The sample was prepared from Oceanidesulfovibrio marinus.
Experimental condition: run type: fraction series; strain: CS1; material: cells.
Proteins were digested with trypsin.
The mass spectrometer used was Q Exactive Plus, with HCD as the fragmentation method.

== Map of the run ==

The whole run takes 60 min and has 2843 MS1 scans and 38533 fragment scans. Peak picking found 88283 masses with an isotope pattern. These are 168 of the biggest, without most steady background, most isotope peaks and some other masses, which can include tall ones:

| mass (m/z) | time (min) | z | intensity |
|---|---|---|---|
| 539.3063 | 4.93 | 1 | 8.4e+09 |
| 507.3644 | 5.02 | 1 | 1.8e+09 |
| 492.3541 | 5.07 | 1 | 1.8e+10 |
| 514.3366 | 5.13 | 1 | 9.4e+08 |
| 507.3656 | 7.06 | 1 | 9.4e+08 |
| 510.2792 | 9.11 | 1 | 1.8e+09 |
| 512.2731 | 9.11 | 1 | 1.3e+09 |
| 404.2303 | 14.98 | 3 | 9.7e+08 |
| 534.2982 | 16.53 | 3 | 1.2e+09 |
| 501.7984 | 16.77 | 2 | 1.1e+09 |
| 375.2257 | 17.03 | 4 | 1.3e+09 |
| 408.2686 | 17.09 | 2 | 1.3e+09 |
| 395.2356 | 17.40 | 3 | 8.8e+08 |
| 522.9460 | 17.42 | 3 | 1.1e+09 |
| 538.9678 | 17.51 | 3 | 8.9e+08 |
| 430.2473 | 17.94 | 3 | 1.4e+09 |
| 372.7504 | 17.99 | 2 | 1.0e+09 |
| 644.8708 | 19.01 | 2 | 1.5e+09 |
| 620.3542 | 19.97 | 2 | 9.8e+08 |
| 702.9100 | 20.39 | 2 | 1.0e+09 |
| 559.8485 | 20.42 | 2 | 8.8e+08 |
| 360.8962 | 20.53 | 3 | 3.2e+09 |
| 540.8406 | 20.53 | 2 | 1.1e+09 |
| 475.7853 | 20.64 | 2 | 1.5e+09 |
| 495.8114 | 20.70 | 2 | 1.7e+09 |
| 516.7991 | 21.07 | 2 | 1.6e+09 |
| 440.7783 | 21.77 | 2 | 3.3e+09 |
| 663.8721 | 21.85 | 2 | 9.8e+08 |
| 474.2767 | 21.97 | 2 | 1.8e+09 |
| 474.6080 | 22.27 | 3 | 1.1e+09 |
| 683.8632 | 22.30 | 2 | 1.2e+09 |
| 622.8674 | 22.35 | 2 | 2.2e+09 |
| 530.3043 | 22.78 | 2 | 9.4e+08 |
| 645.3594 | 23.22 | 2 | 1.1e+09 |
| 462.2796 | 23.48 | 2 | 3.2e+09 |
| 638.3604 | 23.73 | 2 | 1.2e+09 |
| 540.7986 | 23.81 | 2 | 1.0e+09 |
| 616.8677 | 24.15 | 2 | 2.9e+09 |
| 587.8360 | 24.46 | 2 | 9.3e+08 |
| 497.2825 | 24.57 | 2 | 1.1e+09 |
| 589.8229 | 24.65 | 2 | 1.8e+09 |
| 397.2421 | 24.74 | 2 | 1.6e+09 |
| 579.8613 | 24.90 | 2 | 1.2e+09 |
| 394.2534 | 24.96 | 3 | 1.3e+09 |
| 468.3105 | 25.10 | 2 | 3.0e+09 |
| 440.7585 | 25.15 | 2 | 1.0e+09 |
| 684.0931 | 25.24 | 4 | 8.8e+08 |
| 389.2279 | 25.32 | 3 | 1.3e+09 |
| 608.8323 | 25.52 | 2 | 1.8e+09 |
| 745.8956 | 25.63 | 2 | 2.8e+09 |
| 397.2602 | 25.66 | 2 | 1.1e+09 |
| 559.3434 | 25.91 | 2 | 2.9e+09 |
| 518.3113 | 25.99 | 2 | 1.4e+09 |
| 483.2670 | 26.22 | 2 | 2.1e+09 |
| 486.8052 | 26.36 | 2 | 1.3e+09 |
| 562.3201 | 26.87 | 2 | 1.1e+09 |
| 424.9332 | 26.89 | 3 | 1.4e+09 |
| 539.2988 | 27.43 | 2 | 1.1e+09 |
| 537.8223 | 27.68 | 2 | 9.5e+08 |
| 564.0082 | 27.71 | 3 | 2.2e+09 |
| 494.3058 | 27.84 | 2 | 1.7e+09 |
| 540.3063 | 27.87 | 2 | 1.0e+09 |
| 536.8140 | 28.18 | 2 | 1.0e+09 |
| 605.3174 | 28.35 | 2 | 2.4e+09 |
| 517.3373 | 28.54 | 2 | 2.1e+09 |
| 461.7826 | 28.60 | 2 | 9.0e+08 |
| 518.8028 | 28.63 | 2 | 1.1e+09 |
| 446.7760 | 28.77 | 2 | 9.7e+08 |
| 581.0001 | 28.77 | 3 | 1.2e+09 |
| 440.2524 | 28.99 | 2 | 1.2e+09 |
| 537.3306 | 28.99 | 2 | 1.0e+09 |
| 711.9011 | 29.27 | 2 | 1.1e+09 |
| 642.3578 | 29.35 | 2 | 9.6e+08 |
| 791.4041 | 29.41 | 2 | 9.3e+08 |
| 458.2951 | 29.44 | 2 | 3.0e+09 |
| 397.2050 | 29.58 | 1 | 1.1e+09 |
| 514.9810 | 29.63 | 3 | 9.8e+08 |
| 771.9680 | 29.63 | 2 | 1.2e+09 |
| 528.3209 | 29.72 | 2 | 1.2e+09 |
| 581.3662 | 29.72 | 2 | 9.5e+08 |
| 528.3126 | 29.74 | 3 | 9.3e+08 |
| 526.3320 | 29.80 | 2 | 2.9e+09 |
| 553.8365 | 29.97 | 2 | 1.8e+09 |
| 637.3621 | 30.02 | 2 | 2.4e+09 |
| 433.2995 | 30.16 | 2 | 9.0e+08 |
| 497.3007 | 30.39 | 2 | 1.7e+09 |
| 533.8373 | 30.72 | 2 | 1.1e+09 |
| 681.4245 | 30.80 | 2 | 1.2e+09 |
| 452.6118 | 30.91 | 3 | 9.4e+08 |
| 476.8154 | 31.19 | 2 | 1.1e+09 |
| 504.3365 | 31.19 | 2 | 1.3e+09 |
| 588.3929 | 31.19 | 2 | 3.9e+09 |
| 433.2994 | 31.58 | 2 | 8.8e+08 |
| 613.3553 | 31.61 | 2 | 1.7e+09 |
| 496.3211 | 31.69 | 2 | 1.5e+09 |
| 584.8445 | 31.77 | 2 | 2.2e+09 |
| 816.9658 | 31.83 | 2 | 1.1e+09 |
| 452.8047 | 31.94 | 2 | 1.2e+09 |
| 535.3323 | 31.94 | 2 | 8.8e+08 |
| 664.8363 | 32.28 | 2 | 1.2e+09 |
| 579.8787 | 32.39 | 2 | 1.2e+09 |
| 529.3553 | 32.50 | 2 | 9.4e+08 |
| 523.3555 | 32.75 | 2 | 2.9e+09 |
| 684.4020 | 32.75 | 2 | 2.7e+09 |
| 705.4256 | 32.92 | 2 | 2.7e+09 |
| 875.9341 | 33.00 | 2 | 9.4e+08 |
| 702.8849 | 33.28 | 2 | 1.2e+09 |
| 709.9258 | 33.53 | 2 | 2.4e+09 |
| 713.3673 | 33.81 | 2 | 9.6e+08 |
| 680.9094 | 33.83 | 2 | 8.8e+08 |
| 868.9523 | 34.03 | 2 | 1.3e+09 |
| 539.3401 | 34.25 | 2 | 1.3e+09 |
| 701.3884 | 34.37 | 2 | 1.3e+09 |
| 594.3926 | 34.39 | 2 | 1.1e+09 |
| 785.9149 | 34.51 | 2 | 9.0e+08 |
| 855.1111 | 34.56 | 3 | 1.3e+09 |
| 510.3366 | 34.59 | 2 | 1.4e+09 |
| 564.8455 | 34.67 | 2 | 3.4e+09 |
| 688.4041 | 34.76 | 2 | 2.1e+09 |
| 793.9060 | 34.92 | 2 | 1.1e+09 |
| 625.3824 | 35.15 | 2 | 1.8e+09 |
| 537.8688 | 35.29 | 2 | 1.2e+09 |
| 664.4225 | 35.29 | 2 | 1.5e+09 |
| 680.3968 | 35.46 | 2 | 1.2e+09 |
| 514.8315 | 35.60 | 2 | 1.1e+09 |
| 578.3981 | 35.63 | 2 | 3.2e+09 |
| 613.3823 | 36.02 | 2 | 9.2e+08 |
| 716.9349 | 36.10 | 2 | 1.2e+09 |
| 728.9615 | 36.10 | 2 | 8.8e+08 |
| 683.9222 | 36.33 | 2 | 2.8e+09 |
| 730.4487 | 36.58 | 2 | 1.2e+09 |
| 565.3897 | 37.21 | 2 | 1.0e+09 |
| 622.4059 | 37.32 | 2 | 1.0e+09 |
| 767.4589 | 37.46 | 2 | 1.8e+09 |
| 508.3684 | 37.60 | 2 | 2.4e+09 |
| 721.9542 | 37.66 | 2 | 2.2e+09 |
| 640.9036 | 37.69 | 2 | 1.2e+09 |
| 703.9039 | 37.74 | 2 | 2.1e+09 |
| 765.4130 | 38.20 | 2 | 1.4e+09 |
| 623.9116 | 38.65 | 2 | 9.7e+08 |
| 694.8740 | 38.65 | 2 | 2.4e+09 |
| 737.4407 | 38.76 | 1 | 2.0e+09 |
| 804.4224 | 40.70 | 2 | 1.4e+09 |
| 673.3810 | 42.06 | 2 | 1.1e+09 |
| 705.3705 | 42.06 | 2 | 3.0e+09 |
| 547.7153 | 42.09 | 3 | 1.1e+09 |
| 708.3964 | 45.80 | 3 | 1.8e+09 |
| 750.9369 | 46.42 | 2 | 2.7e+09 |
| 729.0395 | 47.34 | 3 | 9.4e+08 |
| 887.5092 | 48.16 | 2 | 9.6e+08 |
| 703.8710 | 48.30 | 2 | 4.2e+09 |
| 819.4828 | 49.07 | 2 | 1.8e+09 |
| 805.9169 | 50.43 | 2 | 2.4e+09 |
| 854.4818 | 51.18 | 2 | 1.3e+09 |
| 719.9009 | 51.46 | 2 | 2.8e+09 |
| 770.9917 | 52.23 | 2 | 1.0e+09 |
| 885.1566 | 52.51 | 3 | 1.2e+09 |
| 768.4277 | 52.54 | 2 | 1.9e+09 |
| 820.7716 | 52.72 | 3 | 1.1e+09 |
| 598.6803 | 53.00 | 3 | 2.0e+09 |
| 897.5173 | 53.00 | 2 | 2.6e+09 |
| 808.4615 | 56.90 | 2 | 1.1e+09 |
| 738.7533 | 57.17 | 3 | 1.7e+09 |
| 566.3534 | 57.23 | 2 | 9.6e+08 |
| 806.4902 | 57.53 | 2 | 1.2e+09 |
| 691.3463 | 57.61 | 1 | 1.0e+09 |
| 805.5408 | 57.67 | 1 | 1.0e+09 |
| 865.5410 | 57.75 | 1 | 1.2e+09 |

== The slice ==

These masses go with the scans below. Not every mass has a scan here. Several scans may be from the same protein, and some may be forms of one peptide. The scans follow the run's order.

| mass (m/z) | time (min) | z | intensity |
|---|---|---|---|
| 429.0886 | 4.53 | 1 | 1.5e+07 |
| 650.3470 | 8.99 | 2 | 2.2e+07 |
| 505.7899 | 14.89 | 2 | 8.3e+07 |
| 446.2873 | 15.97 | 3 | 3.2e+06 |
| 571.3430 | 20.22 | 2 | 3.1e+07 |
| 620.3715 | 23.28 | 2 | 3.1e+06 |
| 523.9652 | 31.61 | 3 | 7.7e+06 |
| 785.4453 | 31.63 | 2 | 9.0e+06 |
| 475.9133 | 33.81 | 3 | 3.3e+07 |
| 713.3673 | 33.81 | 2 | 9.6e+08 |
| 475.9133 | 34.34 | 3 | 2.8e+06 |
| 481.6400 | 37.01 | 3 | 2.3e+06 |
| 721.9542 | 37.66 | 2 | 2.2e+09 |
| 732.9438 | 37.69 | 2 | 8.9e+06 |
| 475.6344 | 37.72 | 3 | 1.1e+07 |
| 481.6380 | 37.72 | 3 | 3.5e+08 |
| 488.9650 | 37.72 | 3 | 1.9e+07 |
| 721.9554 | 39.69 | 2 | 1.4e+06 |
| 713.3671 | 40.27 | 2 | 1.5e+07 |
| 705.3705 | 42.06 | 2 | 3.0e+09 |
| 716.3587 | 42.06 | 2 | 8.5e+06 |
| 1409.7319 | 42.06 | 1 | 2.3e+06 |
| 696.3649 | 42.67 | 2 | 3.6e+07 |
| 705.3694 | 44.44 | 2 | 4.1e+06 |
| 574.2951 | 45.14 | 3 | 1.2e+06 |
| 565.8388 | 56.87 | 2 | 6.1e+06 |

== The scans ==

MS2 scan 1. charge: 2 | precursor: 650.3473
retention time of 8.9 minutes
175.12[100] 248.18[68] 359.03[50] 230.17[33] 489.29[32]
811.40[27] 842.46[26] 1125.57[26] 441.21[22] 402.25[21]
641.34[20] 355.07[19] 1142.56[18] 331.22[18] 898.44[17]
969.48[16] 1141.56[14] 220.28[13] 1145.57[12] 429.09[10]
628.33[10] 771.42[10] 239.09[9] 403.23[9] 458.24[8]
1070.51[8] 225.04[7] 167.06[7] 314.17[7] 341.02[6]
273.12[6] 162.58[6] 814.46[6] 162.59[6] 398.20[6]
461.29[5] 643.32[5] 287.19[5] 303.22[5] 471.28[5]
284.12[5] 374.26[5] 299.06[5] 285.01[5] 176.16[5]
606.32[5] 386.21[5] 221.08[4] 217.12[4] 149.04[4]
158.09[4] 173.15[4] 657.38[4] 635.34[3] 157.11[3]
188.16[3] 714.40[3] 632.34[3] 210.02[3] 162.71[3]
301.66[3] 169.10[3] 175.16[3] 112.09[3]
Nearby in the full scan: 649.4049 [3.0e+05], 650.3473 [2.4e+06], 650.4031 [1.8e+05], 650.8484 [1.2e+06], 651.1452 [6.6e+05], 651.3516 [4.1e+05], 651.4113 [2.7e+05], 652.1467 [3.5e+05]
Match: [TMT6plex]-TASPAGGAPADR 99%
Protein: Haloacid dehalogenase-like hydrolase (DQK91_07715, A0A6P1ZK29)
Labelled peaks: [(175.12, "y1"), (458.24, "y4"), (643.32, "y7"), (811.40, "y9"), (898.44, "y10"), (969.48, "y11"), (331.22, "b1"), (402.25, "b2"), (489.29, "b3"), (657.38, "b5"), (714.40, "b6"), (771.42, "b7"), (842.46, "b8"), (1125.57, "b11"), (157.11, "y1-18"), (158.09, "y1-17"), (273.12, "y2-17"), (441.21, "y4-17"), (471.28, "b3-18"), (303.22, "a1"), (374.26, "a2"), (461.29, "a3"), (814.46, "a8"), (641.34, "precursor-18(2+)"), (169.10, "int(PA)"), (284.12, "int(PAD)"), (112.09, "immonium R-17"), (230.17, "intact tag")]

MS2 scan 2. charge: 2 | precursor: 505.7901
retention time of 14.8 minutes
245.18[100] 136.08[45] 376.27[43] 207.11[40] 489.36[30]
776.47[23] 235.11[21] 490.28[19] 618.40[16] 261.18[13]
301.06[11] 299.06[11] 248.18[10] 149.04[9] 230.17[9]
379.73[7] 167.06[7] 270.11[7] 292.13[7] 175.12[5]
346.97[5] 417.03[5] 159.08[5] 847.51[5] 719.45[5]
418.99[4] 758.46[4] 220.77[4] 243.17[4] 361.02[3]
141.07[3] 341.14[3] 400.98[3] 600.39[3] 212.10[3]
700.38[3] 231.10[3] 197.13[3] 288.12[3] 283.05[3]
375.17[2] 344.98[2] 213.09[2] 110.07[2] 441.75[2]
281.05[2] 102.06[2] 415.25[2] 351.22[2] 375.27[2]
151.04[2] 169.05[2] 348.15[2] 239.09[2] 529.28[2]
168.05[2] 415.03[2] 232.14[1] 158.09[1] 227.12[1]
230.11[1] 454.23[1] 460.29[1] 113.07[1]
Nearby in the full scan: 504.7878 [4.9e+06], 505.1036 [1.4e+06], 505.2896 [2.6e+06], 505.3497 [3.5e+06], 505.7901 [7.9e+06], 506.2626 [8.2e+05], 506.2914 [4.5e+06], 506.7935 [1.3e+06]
Match: YAGTEIK[TMT6plex] 99%
Protein: Co-chaperonin GroES (groES, A0A6P1ZKX3)
Labelled peaks: [(376.27, "y1"), (489.36, "y2"), (618.40, "y3"), (719.45, "y4"), (776.47, "y5"), (847.51, "y6"), (235.11, "b2"), (292.13, "b3"), (600.39, "y3-18"), (351.22, "y4-18(2+)"), (758.46, "y5-18"), (379.73, "y5-18(2+)"), (415.25, "y6-18(2+)"), (375.17, "b4-18"), (207.11, "a2"), (141.07, "int(GT-18)"), (159.08, "int(GT)"), (212.10, "int(AGT-18)"), (213.09, "int(TE-18)"), (230.11, "int(AGT)"), (231.10, "int(TE)"), (270.11, "int(GTE-18)"), (288.12, "int(GTE)"), (102.06, "immonium E"), (136.08, "immonium Y"), (230.17, "intact tag")]

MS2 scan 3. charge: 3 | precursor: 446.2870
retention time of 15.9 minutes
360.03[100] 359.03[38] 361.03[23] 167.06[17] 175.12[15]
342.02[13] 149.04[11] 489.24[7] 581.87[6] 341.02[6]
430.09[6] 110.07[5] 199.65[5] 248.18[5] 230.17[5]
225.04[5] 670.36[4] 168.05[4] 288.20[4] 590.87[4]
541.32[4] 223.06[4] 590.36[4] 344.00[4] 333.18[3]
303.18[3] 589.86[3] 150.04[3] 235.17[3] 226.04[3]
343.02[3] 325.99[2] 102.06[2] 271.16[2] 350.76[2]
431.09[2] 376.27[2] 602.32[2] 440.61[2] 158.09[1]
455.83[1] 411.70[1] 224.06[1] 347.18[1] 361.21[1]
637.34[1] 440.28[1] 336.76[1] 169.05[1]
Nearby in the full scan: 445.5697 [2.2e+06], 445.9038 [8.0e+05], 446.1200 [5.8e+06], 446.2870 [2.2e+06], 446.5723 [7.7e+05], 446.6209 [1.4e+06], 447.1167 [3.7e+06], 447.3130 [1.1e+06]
Match: [TMT6plex]-LK[TMT6plex]PLHDR 85%
Protein: Co-chaperonin GroES (groES, A0A6P1ZKX3)
Labelled peaks: [(175.12, "y1"), (637.34, "y5"), (350.76, "b2(2+)"), (455.83, "b4(2+)"), (581.87, "b6(2+)"), (158.09, "y1-17"), (440.28, "precursor-18(3+)"), (440.61, "precursor-17(3+)"), (110.07, "immonium H"), (230.17, "intact tag")]

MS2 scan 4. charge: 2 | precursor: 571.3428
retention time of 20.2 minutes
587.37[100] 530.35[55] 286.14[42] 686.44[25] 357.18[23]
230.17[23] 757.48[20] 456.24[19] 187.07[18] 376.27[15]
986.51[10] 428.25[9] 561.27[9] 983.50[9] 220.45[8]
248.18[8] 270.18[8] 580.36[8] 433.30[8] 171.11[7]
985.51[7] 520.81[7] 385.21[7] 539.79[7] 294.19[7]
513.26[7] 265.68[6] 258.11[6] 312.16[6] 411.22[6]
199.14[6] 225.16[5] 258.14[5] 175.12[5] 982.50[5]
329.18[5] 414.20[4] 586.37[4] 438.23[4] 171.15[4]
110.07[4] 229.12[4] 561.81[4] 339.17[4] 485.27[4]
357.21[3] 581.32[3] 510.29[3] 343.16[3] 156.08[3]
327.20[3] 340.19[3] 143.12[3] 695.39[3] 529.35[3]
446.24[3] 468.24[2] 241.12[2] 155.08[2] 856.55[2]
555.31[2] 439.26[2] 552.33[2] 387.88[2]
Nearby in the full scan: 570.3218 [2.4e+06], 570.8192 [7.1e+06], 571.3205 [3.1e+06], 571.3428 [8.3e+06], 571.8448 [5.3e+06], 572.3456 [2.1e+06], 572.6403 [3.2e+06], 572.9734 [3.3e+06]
Match: GEVVAVGPGK[TMT6plex] 99%
Protein: Co-chaperonin GroES (groES, A0A6P1ZKX3)
Labelled peaks: [(376.27, "y1"), (433.30, "y2"), (530.35, "y3"), (587.37, "y4"), (686.44, "y5"), (757.48, "y6"), (856.55, "y7"), (187.07, "b2"), (286.14, "b3"), (385.21, "b4"), (456.24, "b5"), (555.31, "b6"), (438.23, "b5-18"), (258.14, "a3"), (357.21, "a4"), (428.25, "a5"), (143.12, "int(VA-28)"), (155.08, "int(GP)"), (171.11, "int(VA)"), (171.15, "int(VV-28)"), (199.14, "int(VV)"), (229.12, "int(EV)"), (270.18, "int(VVA)"), (327.20, "int(VAVG)"), (230.17, "intact tag")]

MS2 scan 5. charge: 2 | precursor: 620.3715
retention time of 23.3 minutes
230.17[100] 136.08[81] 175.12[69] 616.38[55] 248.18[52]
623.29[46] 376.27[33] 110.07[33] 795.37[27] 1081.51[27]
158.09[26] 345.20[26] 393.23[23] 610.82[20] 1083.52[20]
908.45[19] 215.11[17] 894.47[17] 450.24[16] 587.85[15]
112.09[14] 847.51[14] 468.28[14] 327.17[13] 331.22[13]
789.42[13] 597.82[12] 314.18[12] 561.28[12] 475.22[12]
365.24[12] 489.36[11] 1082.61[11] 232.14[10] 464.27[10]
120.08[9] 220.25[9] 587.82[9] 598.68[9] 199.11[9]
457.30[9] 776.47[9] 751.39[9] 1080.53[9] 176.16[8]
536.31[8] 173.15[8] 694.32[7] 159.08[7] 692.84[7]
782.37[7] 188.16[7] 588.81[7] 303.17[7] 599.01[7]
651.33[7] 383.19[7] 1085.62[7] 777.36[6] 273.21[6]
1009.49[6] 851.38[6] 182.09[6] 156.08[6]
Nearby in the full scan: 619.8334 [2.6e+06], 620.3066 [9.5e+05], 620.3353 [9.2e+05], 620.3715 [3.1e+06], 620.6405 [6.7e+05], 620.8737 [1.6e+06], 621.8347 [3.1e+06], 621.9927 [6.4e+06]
Relative to scan 2, the neutral mass is about 229.16 Da heavier. The peaks in common include scan 2's y1, y2, y5 and y6. Shifted by that mass: that scan's b2 to 464.27.
Match: [TMT6plex]-YAGTEIK[TMT6plex] 95%
Protein: Co-chaperonin GroES (groES, A0A6P1ZKX3)
Labelled peaks: [(376.27, "y1"), (489.36, "y2"), (776.47, "y5"), (847.51, "y6"), (393.23, "b1"), (464.27, "b2"), (751.39, "b5"), (365.24, "a1"), (136.08, "immonium Y"), (230.17, "intact tag")]

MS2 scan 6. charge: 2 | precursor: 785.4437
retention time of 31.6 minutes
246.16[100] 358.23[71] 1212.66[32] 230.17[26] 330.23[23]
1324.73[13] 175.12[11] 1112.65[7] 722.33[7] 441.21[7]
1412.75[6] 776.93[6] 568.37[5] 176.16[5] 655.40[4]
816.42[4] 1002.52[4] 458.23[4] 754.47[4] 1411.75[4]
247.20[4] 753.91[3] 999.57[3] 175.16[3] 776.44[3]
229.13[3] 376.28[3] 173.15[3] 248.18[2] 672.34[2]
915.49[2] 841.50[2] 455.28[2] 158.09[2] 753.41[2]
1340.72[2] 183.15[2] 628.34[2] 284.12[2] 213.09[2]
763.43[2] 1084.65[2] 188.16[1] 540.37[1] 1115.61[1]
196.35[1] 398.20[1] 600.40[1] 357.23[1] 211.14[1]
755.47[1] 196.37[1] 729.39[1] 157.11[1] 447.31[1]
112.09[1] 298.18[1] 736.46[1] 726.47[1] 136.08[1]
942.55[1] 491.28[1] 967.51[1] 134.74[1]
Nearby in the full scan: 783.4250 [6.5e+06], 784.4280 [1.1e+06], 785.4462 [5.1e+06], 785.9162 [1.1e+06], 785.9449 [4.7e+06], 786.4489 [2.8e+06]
Match: [TMT6plex]-QPLSVSTGLPDAR 99%
Protein: Exodeoxyribonuclease III (xth, A0A6P1ZCX0)
Labelled peaks: [(175.12, "y1"), (246.16, "y2"), (458.23, "y4"), (628.34, "y6"), (729.39, "y7"), (816.42, "y8"), (915.49, "y9"), (1002.52, "y10"), (1115.61, "y11"), (1212.66, "y12"), (358.23, "b1"), (455.28, "b2"), (568.37, "b3"), (655.40, "b4"), (841.50, "b6"), (942.55, "b7"), (999.57, "b8"), (1112.65, "b9"), (1324.73, "b11"), (157.11, "y1-18"), (158.09, "y1-17"), (229.13, "y2-17"), (441.21, "y4-17"), (736.46, "b5-18"), (330.23, "a1"), (540.37, "a3"), (1084.65, "a9"), (776.44, "precursor-18(2+)"), (776.93, "precursor-17(2+)"), (183.15, "int(PL-28)"), (211.14, "int(PL)"), (213.09, "int(PD)"), (284.12, "int(PDA)"), (298.18, "int(PLS)"), (112.09, "immonium R-17"), (230.17, "intact tag")]

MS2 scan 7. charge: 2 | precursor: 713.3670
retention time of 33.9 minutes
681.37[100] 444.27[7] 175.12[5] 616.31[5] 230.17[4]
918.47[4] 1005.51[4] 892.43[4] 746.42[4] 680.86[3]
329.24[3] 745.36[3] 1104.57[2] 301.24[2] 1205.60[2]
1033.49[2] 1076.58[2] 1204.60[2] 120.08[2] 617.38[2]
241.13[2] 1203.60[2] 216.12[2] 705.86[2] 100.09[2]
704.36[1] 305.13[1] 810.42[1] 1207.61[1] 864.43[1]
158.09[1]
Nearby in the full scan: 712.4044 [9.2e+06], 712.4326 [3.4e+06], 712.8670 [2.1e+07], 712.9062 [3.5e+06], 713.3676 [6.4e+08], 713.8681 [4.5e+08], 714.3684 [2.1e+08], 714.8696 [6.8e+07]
Match: [TMT6plex]-VDGDEFLVM[Oxidation]R 99%
Protein: Co-chaperonin GroES (groES, A0A6P1ZKX3)
Labelled peaks: [(175.12, "y1"), (681.37, "y5"), (810.42, "y6"), (329.24, "b1"), (444.27, "b2"), (616.31, "b4"), (745.36, "b5"), (892.43, "b6"), (1005.51, "b7"), (1104.57, "b8"), (158.09, "y1-17"), (305.13, "y2-17"), (617.38, "y5-64"), (746.42, "y6-64"), (918.47, "y8-64"), (1033.49, "y9-64"), (301.24, "a1"), (864.43, "a6"), (1076.58, "a8"), (704.36, "precursor-18(2+)"), (120.08, "immonium F"), (230.17, "intact tag")]

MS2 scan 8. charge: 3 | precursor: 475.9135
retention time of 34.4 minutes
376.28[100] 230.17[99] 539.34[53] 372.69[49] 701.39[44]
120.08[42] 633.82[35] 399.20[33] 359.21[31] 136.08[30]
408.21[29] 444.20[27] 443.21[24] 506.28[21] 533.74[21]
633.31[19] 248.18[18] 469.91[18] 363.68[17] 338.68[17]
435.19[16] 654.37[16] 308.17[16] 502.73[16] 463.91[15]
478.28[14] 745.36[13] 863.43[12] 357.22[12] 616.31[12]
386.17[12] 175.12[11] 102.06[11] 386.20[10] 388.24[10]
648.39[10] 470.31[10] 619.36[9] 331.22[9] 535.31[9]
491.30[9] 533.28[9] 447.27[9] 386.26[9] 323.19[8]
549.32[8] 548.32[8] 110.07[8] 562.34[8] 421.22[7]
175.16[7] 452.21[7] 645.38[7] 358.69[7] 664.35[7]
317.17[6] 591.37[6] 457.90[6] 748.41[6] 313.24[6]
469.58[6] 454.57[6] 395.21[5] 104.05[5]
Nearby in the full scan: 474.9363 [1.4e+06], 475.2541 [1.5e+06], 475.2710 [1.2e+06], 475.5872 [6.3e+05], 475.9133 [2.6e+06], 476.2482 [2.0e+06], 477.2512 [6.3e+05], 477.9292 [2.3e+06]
The same neutral mass as scan 7, at another charge and at about the same time. The peaks in common include that scan's b4, b5 and y1.
Match: [TMT6plex]-VDGDEFLVM[Oxidation]R 90%
Protein: Co-chaperonin GroES (groES, A0A6P1ZKX3)
Labelled peaks: [(175.12, "y1"), (421.22, "y3"), (616.31, "b4"), (745.36, "b5"), (357.22, "y3-64"), (470.31, "y4-64"), (664.35, "y5-17"), (469.91, "precursor-18(3+)"), (102.06, "immonium E"), (104.05, "immonium M"), (120.08, "immonium F"), (230.17, "intact tag")]

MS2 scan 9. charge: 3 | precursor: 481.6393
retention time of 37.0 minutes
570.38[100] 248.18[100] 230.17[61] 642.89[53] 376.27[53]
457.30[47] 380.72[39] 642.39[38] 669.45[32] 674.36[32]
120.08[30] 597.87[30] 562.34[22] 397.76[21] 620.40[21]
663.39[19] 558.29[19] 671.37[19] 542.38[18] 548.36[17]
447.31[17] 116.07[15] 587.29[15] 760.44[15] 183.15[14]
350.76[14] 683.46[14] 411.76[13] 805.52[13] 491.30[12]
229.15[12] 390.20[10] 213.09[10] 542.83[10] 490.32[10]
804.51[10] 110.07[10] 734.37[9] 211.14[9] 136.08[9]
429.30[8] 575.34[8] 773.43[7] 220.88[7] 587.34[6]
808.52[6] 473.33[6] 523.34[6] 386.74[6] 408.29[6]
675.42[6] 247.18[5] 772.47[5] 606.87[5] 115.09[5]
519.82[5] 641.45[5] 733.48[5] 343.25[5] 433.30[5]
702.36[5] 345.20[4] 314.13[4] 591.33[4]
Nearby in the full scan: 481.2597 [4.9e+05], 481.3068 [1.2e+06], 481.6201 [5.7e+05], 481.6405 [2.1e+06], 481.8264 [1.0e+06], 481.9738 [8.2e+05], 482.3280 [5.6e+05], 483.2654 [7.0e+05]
Match: [TMT6plex]-GGIIIPDTAK[TMT6plex] 99%
Protein: Co-chaperonin GroES (groES, A0A6P1ZKX3)
Labelled peaks: [(376.27, "y1"), (447.31, "y2"), (548.36, "y3"), (663.39, "y4"), (760.44, "y5"), (380.72, "y5(2+)"), (457.30, "b3"), (570.38, "b4"), (683.46, "b5"), (429.30, "a3"), (542.38, "a4"), (314.13, "int(PDT)"), (230.17, "intact tag")]

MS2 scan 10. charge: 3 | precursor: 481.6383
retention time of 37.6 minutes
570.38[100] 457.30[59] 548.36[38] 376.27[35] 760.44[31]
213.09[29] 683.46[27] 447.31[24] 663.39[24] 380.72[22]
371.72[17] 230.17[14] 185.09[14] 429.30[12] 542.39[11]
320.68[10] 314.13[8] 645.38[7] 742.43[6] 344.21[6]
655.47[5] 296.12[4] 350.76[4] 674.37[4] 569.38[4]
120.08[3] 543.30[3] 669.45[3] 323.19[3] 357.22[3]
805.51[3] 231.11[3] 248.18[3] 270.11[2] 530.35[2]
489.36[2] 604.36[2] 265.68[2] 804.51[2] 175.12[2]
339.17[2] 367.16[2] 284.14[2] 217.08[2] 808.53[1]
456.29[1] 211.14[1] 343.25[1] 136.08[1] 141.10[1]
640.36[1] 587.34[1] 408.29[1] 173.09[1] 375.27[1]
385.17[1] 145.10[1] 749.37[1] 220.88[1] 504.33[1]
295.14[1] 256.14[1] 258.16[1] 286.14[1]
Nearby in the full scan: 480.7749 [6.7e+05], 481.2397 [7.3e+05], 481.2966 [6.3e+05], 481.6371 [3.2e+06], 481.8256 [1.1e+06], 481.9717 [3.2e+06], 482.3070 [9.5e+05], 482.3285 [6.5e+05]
Same precursor as scan 9. The peaks in common include that scan's b4, b5, y1, y2, y3, y4, y5 and y5(2+).
Match: [TMT6plex]-GGIIIPDTAK[TMT6plex] 99%
Protein: Co-chaperonin GroES (groES, A0A6P1ZKX3)
Labelled peaks: [(376.27, "y1"), (447.31, "y2"), (548.36, "y3"), (663.39, "y4"), (760.44, "y5"), (380.72, "y5(2+)"), (344.21, "b2"), (457.30, "b3"), (570.38, "b4"), (683.46, "b5"), (530.35, "y3-18"), (265.68, "y3-18(2+)"), (645.38, "y4-18"), (323.19, "y4-18(2+)"), (742.43, "y5-18"), (371.72, "y5-18(2+)"), (429.30, "a3"), (542.39, "a4"), (655.47, "a5"), (145.10, "int(TA-28)"), (173.09, "int(TA)"), (185.09, "int(PD-28)"), (211.14, "int(IP)"), (213.09, "int(PD)"), (217.08, "int(DT)"), (296.12, "int(PDT-18)"), (314.13, "int(PDT)"), (385.17, "int(PDTA)"), (230.17, "intact tag")]

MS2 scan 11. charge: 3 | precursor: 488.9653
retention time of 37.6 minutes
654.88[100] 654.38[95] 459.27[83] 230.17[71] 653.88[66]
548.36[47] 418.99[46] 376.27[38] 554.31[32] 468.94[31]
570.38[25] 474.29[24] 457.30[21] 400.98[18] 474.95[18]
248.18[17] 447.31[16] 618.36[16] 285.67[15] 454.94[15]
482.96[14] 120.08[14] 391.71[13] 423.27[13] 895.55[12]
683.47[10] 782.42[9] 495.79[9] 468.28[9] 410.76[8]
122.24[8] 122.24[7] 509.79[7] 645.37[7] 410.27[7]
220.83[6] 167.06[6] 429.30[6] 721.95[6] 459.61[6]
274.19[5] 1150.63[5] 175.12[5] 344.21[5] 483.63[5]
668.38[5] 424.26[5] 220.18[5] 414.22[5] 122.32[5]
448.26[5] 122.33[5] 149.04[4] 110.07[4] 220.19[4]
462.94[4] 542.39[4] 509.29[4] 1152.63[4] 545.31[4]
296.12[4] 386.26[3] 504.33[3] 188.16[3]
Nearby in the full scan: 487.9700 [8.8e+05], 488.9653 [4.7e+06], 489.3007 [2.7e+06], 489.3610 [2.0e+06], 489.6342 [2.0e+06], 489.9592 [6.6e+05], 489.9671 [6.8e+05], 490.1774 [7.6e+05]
Against scan 9, this peptide measures about 21.98 Da heavier. The peaks in common include that scan's b3, b4, b5, y1, y2 and y3. Shifted by that mass, divided by the ion's charge: scan 9's y5 to 782.42, y5(2+) to 391.71.
Match: [TMT6plex]-GGIIIPDTAK[TMT6plex] with a sodium ion in place of a proton (+21.982 Da); the site is not settled 90%
Protein: Co-chaperonin GroES (groES, A0A6P1ZKX3)
Labelled peaks: [(376.27, "y1"), (447.31, "y2"), (548.36, "y3"), (782.42, "y5"), (391.71, "y5(2+)"), (448.26, "y6(2+)"), (344.21, "b2"), (457.30, "b3"), (570.38, "b4"), (683.47, "b5"), (495.79, "y7-18(2+)"), (429.30, "a3"), (542.39, "a4"), (482.96, "precursor-18(3+)"), (230.17, "intact tag")]

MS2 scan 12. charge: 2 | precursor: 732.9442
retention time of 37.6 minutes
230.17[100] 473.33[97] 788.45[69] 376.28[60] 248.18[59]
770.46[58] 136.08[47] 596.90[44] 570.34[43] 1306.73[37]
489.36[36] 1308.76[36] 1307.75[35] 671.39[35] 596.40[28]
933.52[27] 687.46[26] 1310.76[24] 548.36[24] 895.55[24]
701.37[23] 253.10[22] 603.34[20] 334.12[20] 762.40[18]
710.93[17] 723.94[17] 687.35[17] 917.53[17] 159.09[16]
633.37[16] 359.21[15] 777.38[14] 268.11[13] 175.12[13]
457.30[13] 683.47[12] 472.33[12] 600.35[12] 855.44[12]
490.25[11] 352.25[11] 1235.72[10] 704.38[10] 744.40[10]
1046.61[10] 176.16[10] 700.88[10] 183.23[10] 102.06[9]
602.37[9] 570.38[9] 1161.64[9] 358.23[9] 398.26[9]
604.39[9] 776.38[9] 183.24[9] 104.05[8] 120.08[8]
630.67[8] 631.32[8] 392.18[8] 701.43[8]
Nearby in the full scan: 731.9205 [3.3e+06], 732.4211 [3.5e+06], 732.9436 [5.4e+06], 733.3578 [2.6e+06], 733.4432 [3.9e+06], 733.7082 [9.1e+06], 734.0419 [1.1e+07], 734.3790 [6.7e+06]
Match: [TMT6plex]-GGIIIPDTAK[TMT6plex] plus a sodium ion in place of a proton (+21.982 Da), site not determined 40%
Protein: Co-chaperonin GroES (groES, A0A6P1ZKX3), if the peptide is right
Labelled peaks: [(376.28, "y1"), (548.36, "y3"), (457.30, "b3"), (570.38, "b4"), (683.47, "b5"), (917.53, "b7"), (723.94, "precursor-18(2+)"), (230.17, "intact tag")]

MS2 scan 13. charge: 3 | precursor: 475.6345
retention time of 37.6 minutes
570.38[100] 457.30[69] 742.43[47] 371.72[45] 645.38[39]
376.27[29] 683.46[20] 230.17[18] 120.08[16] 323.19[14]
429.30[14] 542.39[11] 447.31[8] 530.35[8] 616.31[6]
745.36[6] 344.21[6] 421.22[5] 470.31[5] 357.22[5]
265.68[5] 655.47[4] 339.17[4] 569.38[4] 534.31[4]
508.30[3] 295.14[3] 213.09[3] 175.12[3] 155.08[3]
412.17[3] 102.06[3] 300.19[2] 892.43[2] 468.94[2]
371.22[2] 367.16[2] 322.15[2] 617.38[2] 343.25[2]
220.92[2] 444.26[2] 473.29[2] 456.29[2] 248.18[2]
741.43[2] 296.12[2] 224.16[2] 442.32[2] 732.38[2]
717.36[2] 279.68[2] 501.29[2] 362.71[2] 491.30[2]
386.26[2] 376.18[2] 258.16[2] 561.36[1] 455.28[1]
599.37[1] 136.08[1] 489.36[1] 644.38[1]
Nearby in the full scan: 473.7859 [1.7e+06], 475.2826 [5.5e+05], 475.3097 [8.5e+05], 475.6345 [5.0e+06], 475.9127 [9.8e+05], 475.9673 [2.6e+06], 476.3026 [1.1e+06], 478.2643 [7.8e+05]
Relative to scan 10, this peptide measures about 18.01 Da lighter. The peaks in common include that scan's b2, b3, b4, b5, y1 and y2. Moved by the same mass, divided by the ion's charge: scan 10's y3 to 530.35, y4 to 645.38, y5 to 742.43, y5(2+) to 371.72.
Match: [TMT6plex]-GGIIIPDT[Dehydrated]AK[TMT6plex] 85%
Protein: Co-chaperonin GroES (groES, A0A6P1ZKX3)
Labelled peaks: [(376.27, "y1"), (447.31, "y2"), (224.16, "y2(2+)"), (530.35, "y3"), (265.68, "y3(2+)"), (645.38, "y4"), (323.19, "y4(2+)"), (742.43, "y5"), (371.72, "y5(2+)"), (344.21, "b2"), (457.30, "b3"), (570.38, "b4"), (683.46, "b5"), (362.71, "y5-18(2+)"), (429.30, "a3"), (542.39, "a4"), (655.47, "a5"), (155.08, "int(T[Dehydrated]A)"), (213.09, "int(PD)"), (296.12, "int(PDT[Dehydrated])"), (367.16, "int(PDT[Dehydrated]A)"), (230.17, "intact tag")]

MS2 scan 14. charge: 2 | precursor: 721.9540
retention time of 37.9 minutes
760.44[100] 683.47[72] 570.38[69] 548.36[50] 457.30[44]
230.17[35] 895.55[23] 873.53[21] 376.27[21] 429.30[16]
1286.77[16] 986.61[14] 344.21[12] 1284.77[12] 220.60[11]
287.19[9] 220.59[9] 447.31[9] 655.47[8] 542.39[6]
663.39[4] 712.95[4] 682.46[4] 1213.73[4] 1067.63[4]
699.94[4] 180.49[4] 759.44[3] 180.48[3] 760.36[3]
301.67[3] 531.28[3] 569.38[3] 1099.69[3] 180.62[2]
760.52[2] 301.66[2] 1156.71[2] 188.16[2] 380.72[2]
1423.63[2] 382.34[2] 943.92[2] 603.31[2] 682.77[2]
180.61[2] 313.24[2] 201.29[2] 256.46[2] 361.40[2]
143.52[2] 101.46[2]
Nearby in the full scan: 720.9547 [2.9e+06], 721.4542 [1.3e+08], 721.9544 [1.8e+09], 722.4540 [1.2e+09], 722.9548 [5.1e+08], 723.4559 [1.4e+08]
The same neutral mass as scan 10, in a different charge state and at about the same time. The peaks in common include scan 10's b4, b5, y1, y2, y3, y4, y5 and y5(2+).
Match: [TMT6plex]-GGIIIPDTAK[TMT6plex] 99%
Protein: Co-chaperonin GroES (groES, A0A6P1ZKX3)
Labelled peaks: [(376.27, "y1"), (447.31, "y2"), (548.36, "y3"), (663.39, "y4"), (760.44, "y5"), (380.72, "y5(2+)"), (873.53, "y6"), (986.61, "y7"), (1099.69, "y8"), (1156.71, "y9"), (287.19, "b1"), (344.21, "b2"), (457.30, "b3"), (570.38, "b4"), (683.47, "b5"), (895.55, "b7"), (1067.63, "b9"), (429.30, "a3"), (542.39, "a4"), (655.47, "a5"), (712.95, "precursor-18(2+)"), (230.17, "intact tag")]

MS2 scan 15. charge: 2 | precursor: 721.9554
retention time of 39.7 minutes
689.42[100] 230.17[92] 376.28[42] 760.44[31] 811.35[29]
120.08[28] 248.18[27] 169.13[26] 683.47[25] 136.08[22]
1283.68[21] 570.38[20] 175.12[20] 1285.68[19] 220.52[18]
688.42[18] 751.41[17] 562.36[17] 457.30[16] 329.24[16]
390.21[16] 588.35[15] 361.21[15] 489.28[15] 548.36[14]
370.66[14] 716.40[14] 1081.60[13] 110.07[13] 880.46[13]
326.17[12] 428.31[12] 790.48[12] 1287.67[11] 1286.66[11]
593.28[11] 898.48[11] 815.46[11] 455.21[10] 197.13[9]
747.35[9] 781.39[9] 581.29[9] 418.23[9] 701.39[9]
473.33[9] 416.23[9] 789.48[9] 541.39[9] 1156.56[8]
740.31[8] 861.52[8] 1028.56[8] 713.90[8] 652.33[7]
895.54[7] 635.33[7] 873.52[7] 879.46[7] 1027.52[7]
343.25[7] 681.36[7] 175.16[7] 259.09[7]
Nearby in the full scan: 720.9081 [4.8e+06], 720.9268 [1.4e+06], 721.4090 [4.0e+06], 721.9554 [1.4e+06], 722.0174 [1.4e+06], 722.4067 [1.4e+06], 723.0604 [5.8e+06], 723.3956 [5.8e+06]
Same neutral mass as scan 9, at another charge, but 3 min later. The peaks in common include scan 9's b3, b4, b5, y1, y3 and y5.
Match: [TMT6plex]-GGIIIPDTAK[TMT6plex] 99%
Protein: Co-chaperonin GroES (groES, A0A6P1ZKX3)
Labelled peaks: [(376.28, "y1"), (548.36, "y3"), (760.44, "y5"), (873.52, "y6"), (457.30, "b3"), (570.38, "b4"), (683.47, "b5"), (895.54, "b7"), (230.17, "intact tag")]

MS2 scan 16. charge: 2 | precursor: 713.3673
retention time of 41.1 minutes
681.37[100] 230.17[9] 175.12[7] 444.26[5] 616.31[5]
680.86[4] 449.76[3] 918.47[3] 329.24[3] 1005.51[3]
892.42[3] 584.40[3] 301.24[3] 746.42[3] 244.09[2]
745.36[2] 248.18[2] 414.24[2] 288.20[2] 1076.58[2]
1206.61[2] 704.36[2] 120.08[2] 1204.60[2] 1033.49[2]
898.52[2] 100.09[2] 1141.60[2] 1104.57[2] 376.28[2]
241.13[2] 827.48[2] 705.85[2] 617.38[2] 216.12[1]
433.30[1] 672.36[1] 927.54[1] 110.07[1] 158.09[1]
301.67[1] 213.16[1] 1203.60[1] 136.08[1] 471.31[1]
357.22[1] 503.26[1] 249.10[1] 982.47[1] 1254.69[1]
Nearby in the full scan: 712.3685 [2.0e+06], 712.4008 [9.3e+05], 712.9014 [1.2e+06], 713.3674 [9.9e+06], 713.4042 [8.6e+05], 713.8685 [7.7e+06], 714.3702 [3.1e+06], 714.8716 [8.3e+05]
Same precursor as scan 7, but 7 min later. Shared peaks include scan 7's b1, b2, b4, b5, b6, b7, b8 and y1.
Match: [TMT6plex]-VDGDEFLVM[Oxidation]R 99%
Protein: Co-chaperonin GroES (groES, A0A6P1ZKX3)
Labelled peaks: [(175.12, "y1"), (982.47, "y8"), (329.24, "b1"), (444.26, "b2"), (616.31, "b4"), (745.36, "b5"), (892.42, "b6"), (1005.51, "b7"), (1104.57, "b8"), (158.09, "y1-17"), (357.22, "y3-64"), (617.38, "y5-64"), (746.42, "y6-64"), (918.47, "y8-64"), (1033.49, "y9-64"), (301.24, "a1"), (1076.58, "a8"), (681.37, "precursor-64(2+)"), (704.36, "precursor-18(2+)"), (213.16, "int(LV)"), (120.08, "immonium F"), (230.17, "intact tag")]

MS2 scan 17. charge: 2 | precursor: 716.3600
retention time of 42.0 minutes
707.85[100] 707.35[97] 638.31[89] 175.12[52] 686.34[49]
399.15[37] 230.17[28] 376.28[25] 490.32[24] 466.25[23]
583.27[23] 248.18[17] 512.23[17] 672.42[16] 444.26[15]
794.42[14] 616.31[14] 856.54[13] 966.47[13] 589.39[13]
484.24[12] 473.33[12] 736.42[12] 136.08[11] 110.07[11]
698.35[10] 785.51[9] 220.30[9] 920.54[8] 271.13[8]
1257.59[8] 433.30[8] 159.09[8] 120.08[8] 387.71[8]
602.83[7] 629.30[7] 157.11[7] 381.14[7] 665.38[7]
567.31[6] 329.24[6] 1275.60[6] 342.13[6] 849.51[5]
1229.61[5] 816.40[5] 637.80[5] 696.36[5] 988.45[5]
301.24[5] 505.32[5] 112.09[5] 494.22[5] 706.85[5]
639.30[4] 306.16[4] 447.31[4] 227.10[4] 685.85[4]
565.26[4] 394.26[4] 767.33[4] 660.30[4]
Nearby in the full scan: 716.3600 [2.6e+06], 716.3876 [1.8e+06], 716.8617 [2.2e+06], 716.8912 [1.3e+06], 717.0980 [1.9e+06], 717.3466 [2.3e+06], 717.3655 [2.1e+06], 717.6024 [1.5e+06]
Match: [TMT6plex]-VDGDEFLVMR with a sodium ion in place of a proton (+21.982 Da); the site is not settled 90%
Protein: Co-chaperonin GroES (groES, A0A6P1ZKX3)
Labelled peaks: [(175.12, "y1"), (306.16, "y2"), (665.38, "y5"), (794.42, "y6"), (966.47, "y8"), (329.24, "b1"), (466.25, "b2"), (767.33, "b5"), (1257.59, "b9"), (157.11, "y1-18"), (301.24, "a1"), (1229.61, "a9"), (707.35, "precursor-18(2+)"), (707.85, "precursor-17(2+)"), (112.09, "immonium R-17"), (120.08, "immonium F"), (230.17, "intact tag")]

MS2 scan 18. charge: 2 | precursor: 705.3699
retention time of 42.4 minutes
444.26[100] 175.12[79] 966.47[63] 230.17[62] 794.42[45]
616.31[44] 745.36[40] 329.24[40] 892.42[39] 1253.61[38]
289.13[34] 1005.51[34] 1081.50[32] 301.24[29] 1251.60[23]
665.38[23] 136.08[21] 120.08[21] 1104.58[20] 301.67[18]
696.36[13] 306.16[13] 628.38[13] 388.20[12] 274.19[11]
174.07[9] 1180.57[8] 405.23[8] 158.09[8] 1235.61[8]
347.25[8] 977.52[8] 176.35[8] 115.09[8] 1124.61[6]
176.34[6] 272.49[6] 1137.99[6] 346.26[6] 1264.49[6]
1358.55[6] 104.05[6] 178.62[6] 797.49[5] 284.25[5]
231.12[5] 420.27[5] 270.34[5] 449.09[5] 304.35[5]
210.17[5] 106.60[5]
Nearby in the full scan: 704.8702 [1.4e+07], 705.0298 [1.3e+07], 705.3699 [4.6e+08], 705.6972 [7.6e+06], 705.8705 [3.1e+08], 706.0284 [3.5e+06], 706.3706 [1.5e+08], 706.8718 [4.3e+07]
Against scan 8, this peptide measures about 15.99 Da lighter. The peaks in common include scan 8's b4, b5 and y1. Shifted by that mass: scan 8's y3 to 405.23.
Match: [TMT6plex]-VDGDEFLVMR 99%
Protein: Co-chaperonin GroES (groES, A0A6P1ZKX3)
Labelled peaks: [(175.12, "y1"), (306.16, "y2"), (405.23, "y3"), (665.38, "y5"), (794.42, "y6"), (966.47, "y8"), (1081.50, "y9"), (329.24, "b1"), (444.26, "b2"), (616.31, "b4"), (745.36, "b5"), (892.42, "b6"), (1005.51, "b7"), (1104.58, "b8"), (1235.61, "b9"), (158.09, "y1-17"), (289.13, "y2-17"), (388.20, "y3-17"), (301.24, "a1"), (977.52, "a7"), (696.36, "precursor-18(2+)"), (231.12, "int(VM)"), (104.05, "immonium M"), (120.08, "immonium F"), (230.17, "intact tag")]

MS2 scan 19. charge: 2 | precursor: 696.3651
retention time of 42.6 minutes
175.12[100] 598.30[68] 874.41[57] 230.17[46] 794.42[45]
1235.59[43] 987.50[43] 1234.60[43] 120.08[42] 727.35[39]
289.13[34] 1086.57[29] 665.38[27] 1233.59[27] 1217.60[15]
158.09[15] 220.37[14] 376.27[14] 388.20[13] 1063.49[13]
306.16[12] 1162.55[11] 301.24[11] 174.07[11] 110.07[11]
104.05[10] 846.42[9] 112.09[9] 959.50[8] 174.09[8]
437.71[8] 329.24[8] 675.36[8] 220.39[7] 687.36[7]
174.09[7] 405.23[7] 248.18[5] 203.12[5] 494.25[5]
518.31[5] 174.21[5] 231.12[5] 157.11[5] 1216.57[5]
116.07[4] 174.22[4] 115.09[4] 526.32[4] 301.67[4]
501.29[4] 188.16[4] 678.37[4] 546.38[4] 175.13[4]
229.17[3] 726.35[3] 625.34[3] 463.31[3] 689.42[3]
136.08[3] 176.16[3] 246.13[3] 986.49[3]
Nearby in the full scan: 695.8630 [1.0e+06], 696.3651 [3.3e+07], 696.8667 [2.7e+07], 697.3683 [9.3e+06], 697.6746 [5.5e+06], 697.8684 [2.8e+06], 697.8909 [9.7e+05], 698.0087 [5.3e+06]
Compared with scan 18, this peptide measures about 18.01 Da lighter. Recurring here: scan 18's b1, y1, y2, y3, y5 and y6. Shifted by that mass: scan 18's b4 to 598.30, b5 to 727.35, b6 to 874.41, b7 to 987.50, b8 to 1086.57.
Match: [TMT6plex]-VDGD[Dehydrated]EFLVMR 75% or [TMT6plex]-VD[Dehydrated]GDEFLVMR 15%
Protein: Co-chaperonin GroES (groES, A0A6P1ZKX3)
Labelled peaks (first sequence): [(175.12, "y1"), (306.16, "y2"), (405.23, "y3"), (518.31, "y4"), (665.38, "y5"), (794.42, "y6"), (1063.49, "y9"), (329.24, "b1"), (501.29, "b3"), (598.30, "b4"), (727.35, "b5"), (874.41, "b6"), (987.50, "b7"), (1086.57, "b8"), (1217.60, "b9"), (157.11, "y1-18"), (158.09, "y1-17"), (289.13, "y2-17"), (388.20, "y3-17"), (437.71, "y7-17(2+)"), (301.24, "a1"), (846.42, "a6"), (959.50, "a7"), (687.36, "precursor-18(2+)"), (203.12, "int(VM-28)"), (231.12, "int(VM)"), (104.05, "immonium M"), (112.09, "immonium R-17"), (120.08, "immonium F"), (230.17, "intact tag")]

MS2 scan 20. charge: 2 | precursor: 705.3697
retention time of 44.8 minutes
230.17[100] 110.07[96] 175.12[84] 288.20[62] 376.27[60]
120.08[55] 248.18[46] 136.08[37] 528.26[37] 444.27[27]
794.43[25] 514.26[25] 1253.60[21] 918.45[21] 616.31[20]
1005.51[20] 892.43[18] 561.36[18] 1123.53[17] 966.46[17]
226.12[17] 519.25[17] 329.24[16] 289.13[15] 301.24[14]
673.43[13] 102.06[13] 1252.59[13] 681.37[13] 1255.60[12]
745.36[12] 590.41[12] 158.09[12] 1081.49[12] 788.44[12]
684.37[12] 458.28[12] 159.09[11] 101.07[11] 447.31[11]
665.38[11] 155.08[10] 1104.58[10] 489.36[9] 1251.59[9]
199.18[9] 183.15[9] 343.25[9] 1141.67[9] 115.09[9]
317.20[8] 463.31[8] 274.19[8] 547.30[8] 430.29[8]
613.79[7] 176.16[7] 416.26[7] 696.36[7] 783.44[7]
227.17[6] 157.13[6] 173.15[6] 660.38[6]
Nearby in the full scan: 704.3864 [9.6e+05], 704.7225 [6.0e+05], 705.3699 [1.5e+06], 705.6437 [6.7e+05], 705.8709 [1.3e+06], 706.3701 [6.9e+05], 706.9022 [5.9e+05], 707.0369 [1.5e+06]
The same precursor as scan 18, but 2 min later. Shared peaks include scan 18's b5, b6, b7, b8, y1, y5, y8 and y9.
Match: [TMT6plex]-VDGDEFLVMR 99%
Protein: Co-chaperonin GroES (groES, A0A6P1ZKX3)
Labelled peaks: [(175.12, "y1"), (665.38, "y5"), (966.46, "y8"), (1081.49, "y9"), (329.24, "b1"), (444.27, "b2"), (616.31, "b4"), (745.36, "b5"), (892.43, "b6"), (1005.51, "b7"), (1104.58, "b8"), (158.09, "y1-17"), (289.13, "y2-17"), (301.24, "a1"), (696.36, "precursor-18(2+)"), (102.06, "immonium E"), (120.08, "immonium F"), (230.17, "intact tag")]

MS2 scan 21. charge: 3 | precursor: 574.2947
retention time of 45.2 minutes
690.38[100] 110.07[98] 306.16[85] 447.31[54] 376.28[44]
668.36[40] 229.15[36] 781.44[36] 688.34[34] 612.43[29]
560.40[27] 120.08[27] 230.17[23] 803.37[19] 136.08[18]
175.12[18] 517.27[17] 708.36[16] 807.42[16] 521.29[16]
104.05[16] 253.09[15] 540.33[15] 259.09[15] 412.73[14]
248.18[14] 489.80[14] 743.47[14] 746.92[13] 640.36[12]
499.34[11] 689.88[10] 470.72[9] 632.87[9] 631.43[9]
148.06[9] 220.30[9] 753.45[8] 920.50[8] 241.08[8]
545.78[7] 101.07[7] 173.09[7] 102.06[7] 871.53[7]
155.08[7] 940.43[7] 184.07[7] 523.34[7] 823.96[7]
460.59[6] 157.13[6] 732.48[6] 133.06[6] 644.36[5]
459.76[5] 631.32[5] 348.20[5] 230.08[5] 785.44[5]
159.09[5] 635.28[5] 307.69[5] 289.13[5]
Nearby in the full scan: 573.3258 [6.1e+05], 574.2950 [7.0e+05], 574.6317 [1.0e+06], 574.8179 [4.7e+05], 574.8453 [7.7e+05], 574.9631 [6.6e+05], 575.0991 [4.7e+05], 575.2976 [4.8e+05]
Match: [TMT6plex]-GFSFLHDGPLDMR 99%
Protein: Ribosomal RNA small subunit methyltransferase H (rsmH, A0ABX6NKR9)
Labelled peaks: [(175.12, "y1"), (306.16, "y2"), (631.32, "y5"), (688.34, "y6"), (803.37, "y7"), (940.43, "y8"), (470.72, "y8(2+)"), (521.29, "b3"), (668.36, "b4"), (781.44, "b5"), (459.76, "b6(2+)"), (517.27, "b7(2+)"), (545.78, "b8(2+)"), (708.36, "b11(2+)"), (289.13, "y2-17"), (640.36, "a4"), (753.45, "a5"), (155.08, "int(GP)"), (253.09, "int(HD)"), (104.05, "immonium M"), (110.07, "immonium H"), (120.08, "immonium F"), (230.17, "intact tag")]

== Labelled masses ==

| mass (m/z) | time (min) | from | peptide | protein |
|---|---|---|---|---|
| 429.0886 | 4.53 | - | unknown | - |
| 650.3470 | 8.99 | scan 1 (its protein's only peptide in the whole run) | [TMT6plex]-TASPAGGAPADR | Haloacid dehalogenase-like hydrolase (A0A6P1ZK29) (rests on one peptide) |
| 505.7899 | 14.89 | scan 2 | YAGTEIK[TMT6plex] | groES |
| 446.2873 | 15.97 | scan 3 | [TMT6plex]-LK[TMT6plex]PLHDR | groES |
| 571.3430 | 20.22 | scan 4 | GEVVAVGPGK[TMT6plex] | groES |
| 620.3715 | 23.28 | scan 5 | [TMT6plex]-YAGTEIK[TMT6plex] | groES |
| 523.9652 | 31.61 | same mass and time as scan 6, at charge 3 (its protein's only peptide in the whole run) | [TMT6plex]-QPLSVSTGLPDAR | xth (rests on one peptide) |
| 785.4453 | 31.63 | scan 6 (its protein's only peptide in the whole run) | [TMT6plex]-QPLSVSTGLPDAR | xth (rests on one peptide) |
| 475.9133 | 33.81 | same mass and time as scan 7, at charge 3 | [TMT6plex]-VDGDEFLVM[Oxidation]R | groES |
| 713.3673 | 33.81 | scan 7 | [TMT6plex]-VDGDEFLVM[Oxidation]R | groES |
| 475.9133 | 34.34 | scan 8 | [TMT6plex]-VDGDEFLVM[Oxidation]R | groES |
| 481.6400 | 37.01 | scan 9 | [TMT6plex]-GGIIIPDTAK[TMT6plex] | groES |
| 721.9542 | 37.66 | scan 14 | [TMT6plex]-GGIIIPDTAK[TMT6plex] | groES |
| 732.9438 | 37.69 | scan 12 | [TMT6plex]-GGIIIPDTAK[TMT6plex] + a sodium ion in place of a proton (+21.982 Da) (site open) (only a guess) | groES, if the peptide is right |
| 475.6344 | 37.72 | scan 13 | [TMT6plex]-GGIIIPDT[Dehydrated]AK[TMT6plex] | groES |
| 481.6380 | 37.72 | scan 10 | [TMT6plex]-GGIIIPDTAK[TMT6plex] | groES |
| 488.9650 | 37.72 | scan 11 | [TMT6plex]-GGIIIPDTAK[TMT6plex] plus a sodium ion in place of a proton (+21.982 Da), site not determined | groES |
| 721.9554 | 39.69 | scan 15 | [TMT6plex]-GGIIIPDTAK[TMT6plex] | groES |
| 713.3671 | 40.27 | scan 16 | [TMT6plex]-VDGDEFLVM[Oxidation]R | groES |
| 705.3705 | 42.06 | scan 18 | [TMT6plex]-VDGDEFLVMR | groES |
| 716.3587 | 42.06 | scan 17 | [TMT6plex]-VDGDEFLVMR and a sodium ion in place of a proton (+21.982 Da), position not fixed by the fragments | groES |
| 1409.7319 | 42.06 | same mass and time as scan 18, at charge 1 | [TMT6plex]-VDGDEFLVMR | groES |
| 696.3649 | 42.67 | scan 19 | [TMT6plex]-VDGD[Dehydrated]EFLVMR (site uncertain) | groES |
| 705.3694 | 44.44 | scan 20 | [TMT6plex]-VDGDEFLVMR | groES |
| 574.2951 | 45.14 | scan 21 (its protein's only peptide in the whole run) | [TMT6plex]-GFSFLHDGPLDMR | rsmH (rests on one peptide) |
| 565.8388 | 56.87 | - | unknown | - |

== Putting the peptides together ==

- Scans 2, 3, 4, 5, 7, 8, 9, 10, 11, 13, 14, 15, 16, 17, 18, 19 and 20: 5 peptides of Co-chaperonin GroES (groES, A0A6P1ZKX3). These scans cover residues 3-9, 23-32, 38-47 and 70-86 of its 95 residues. Scan 12 may belong here too.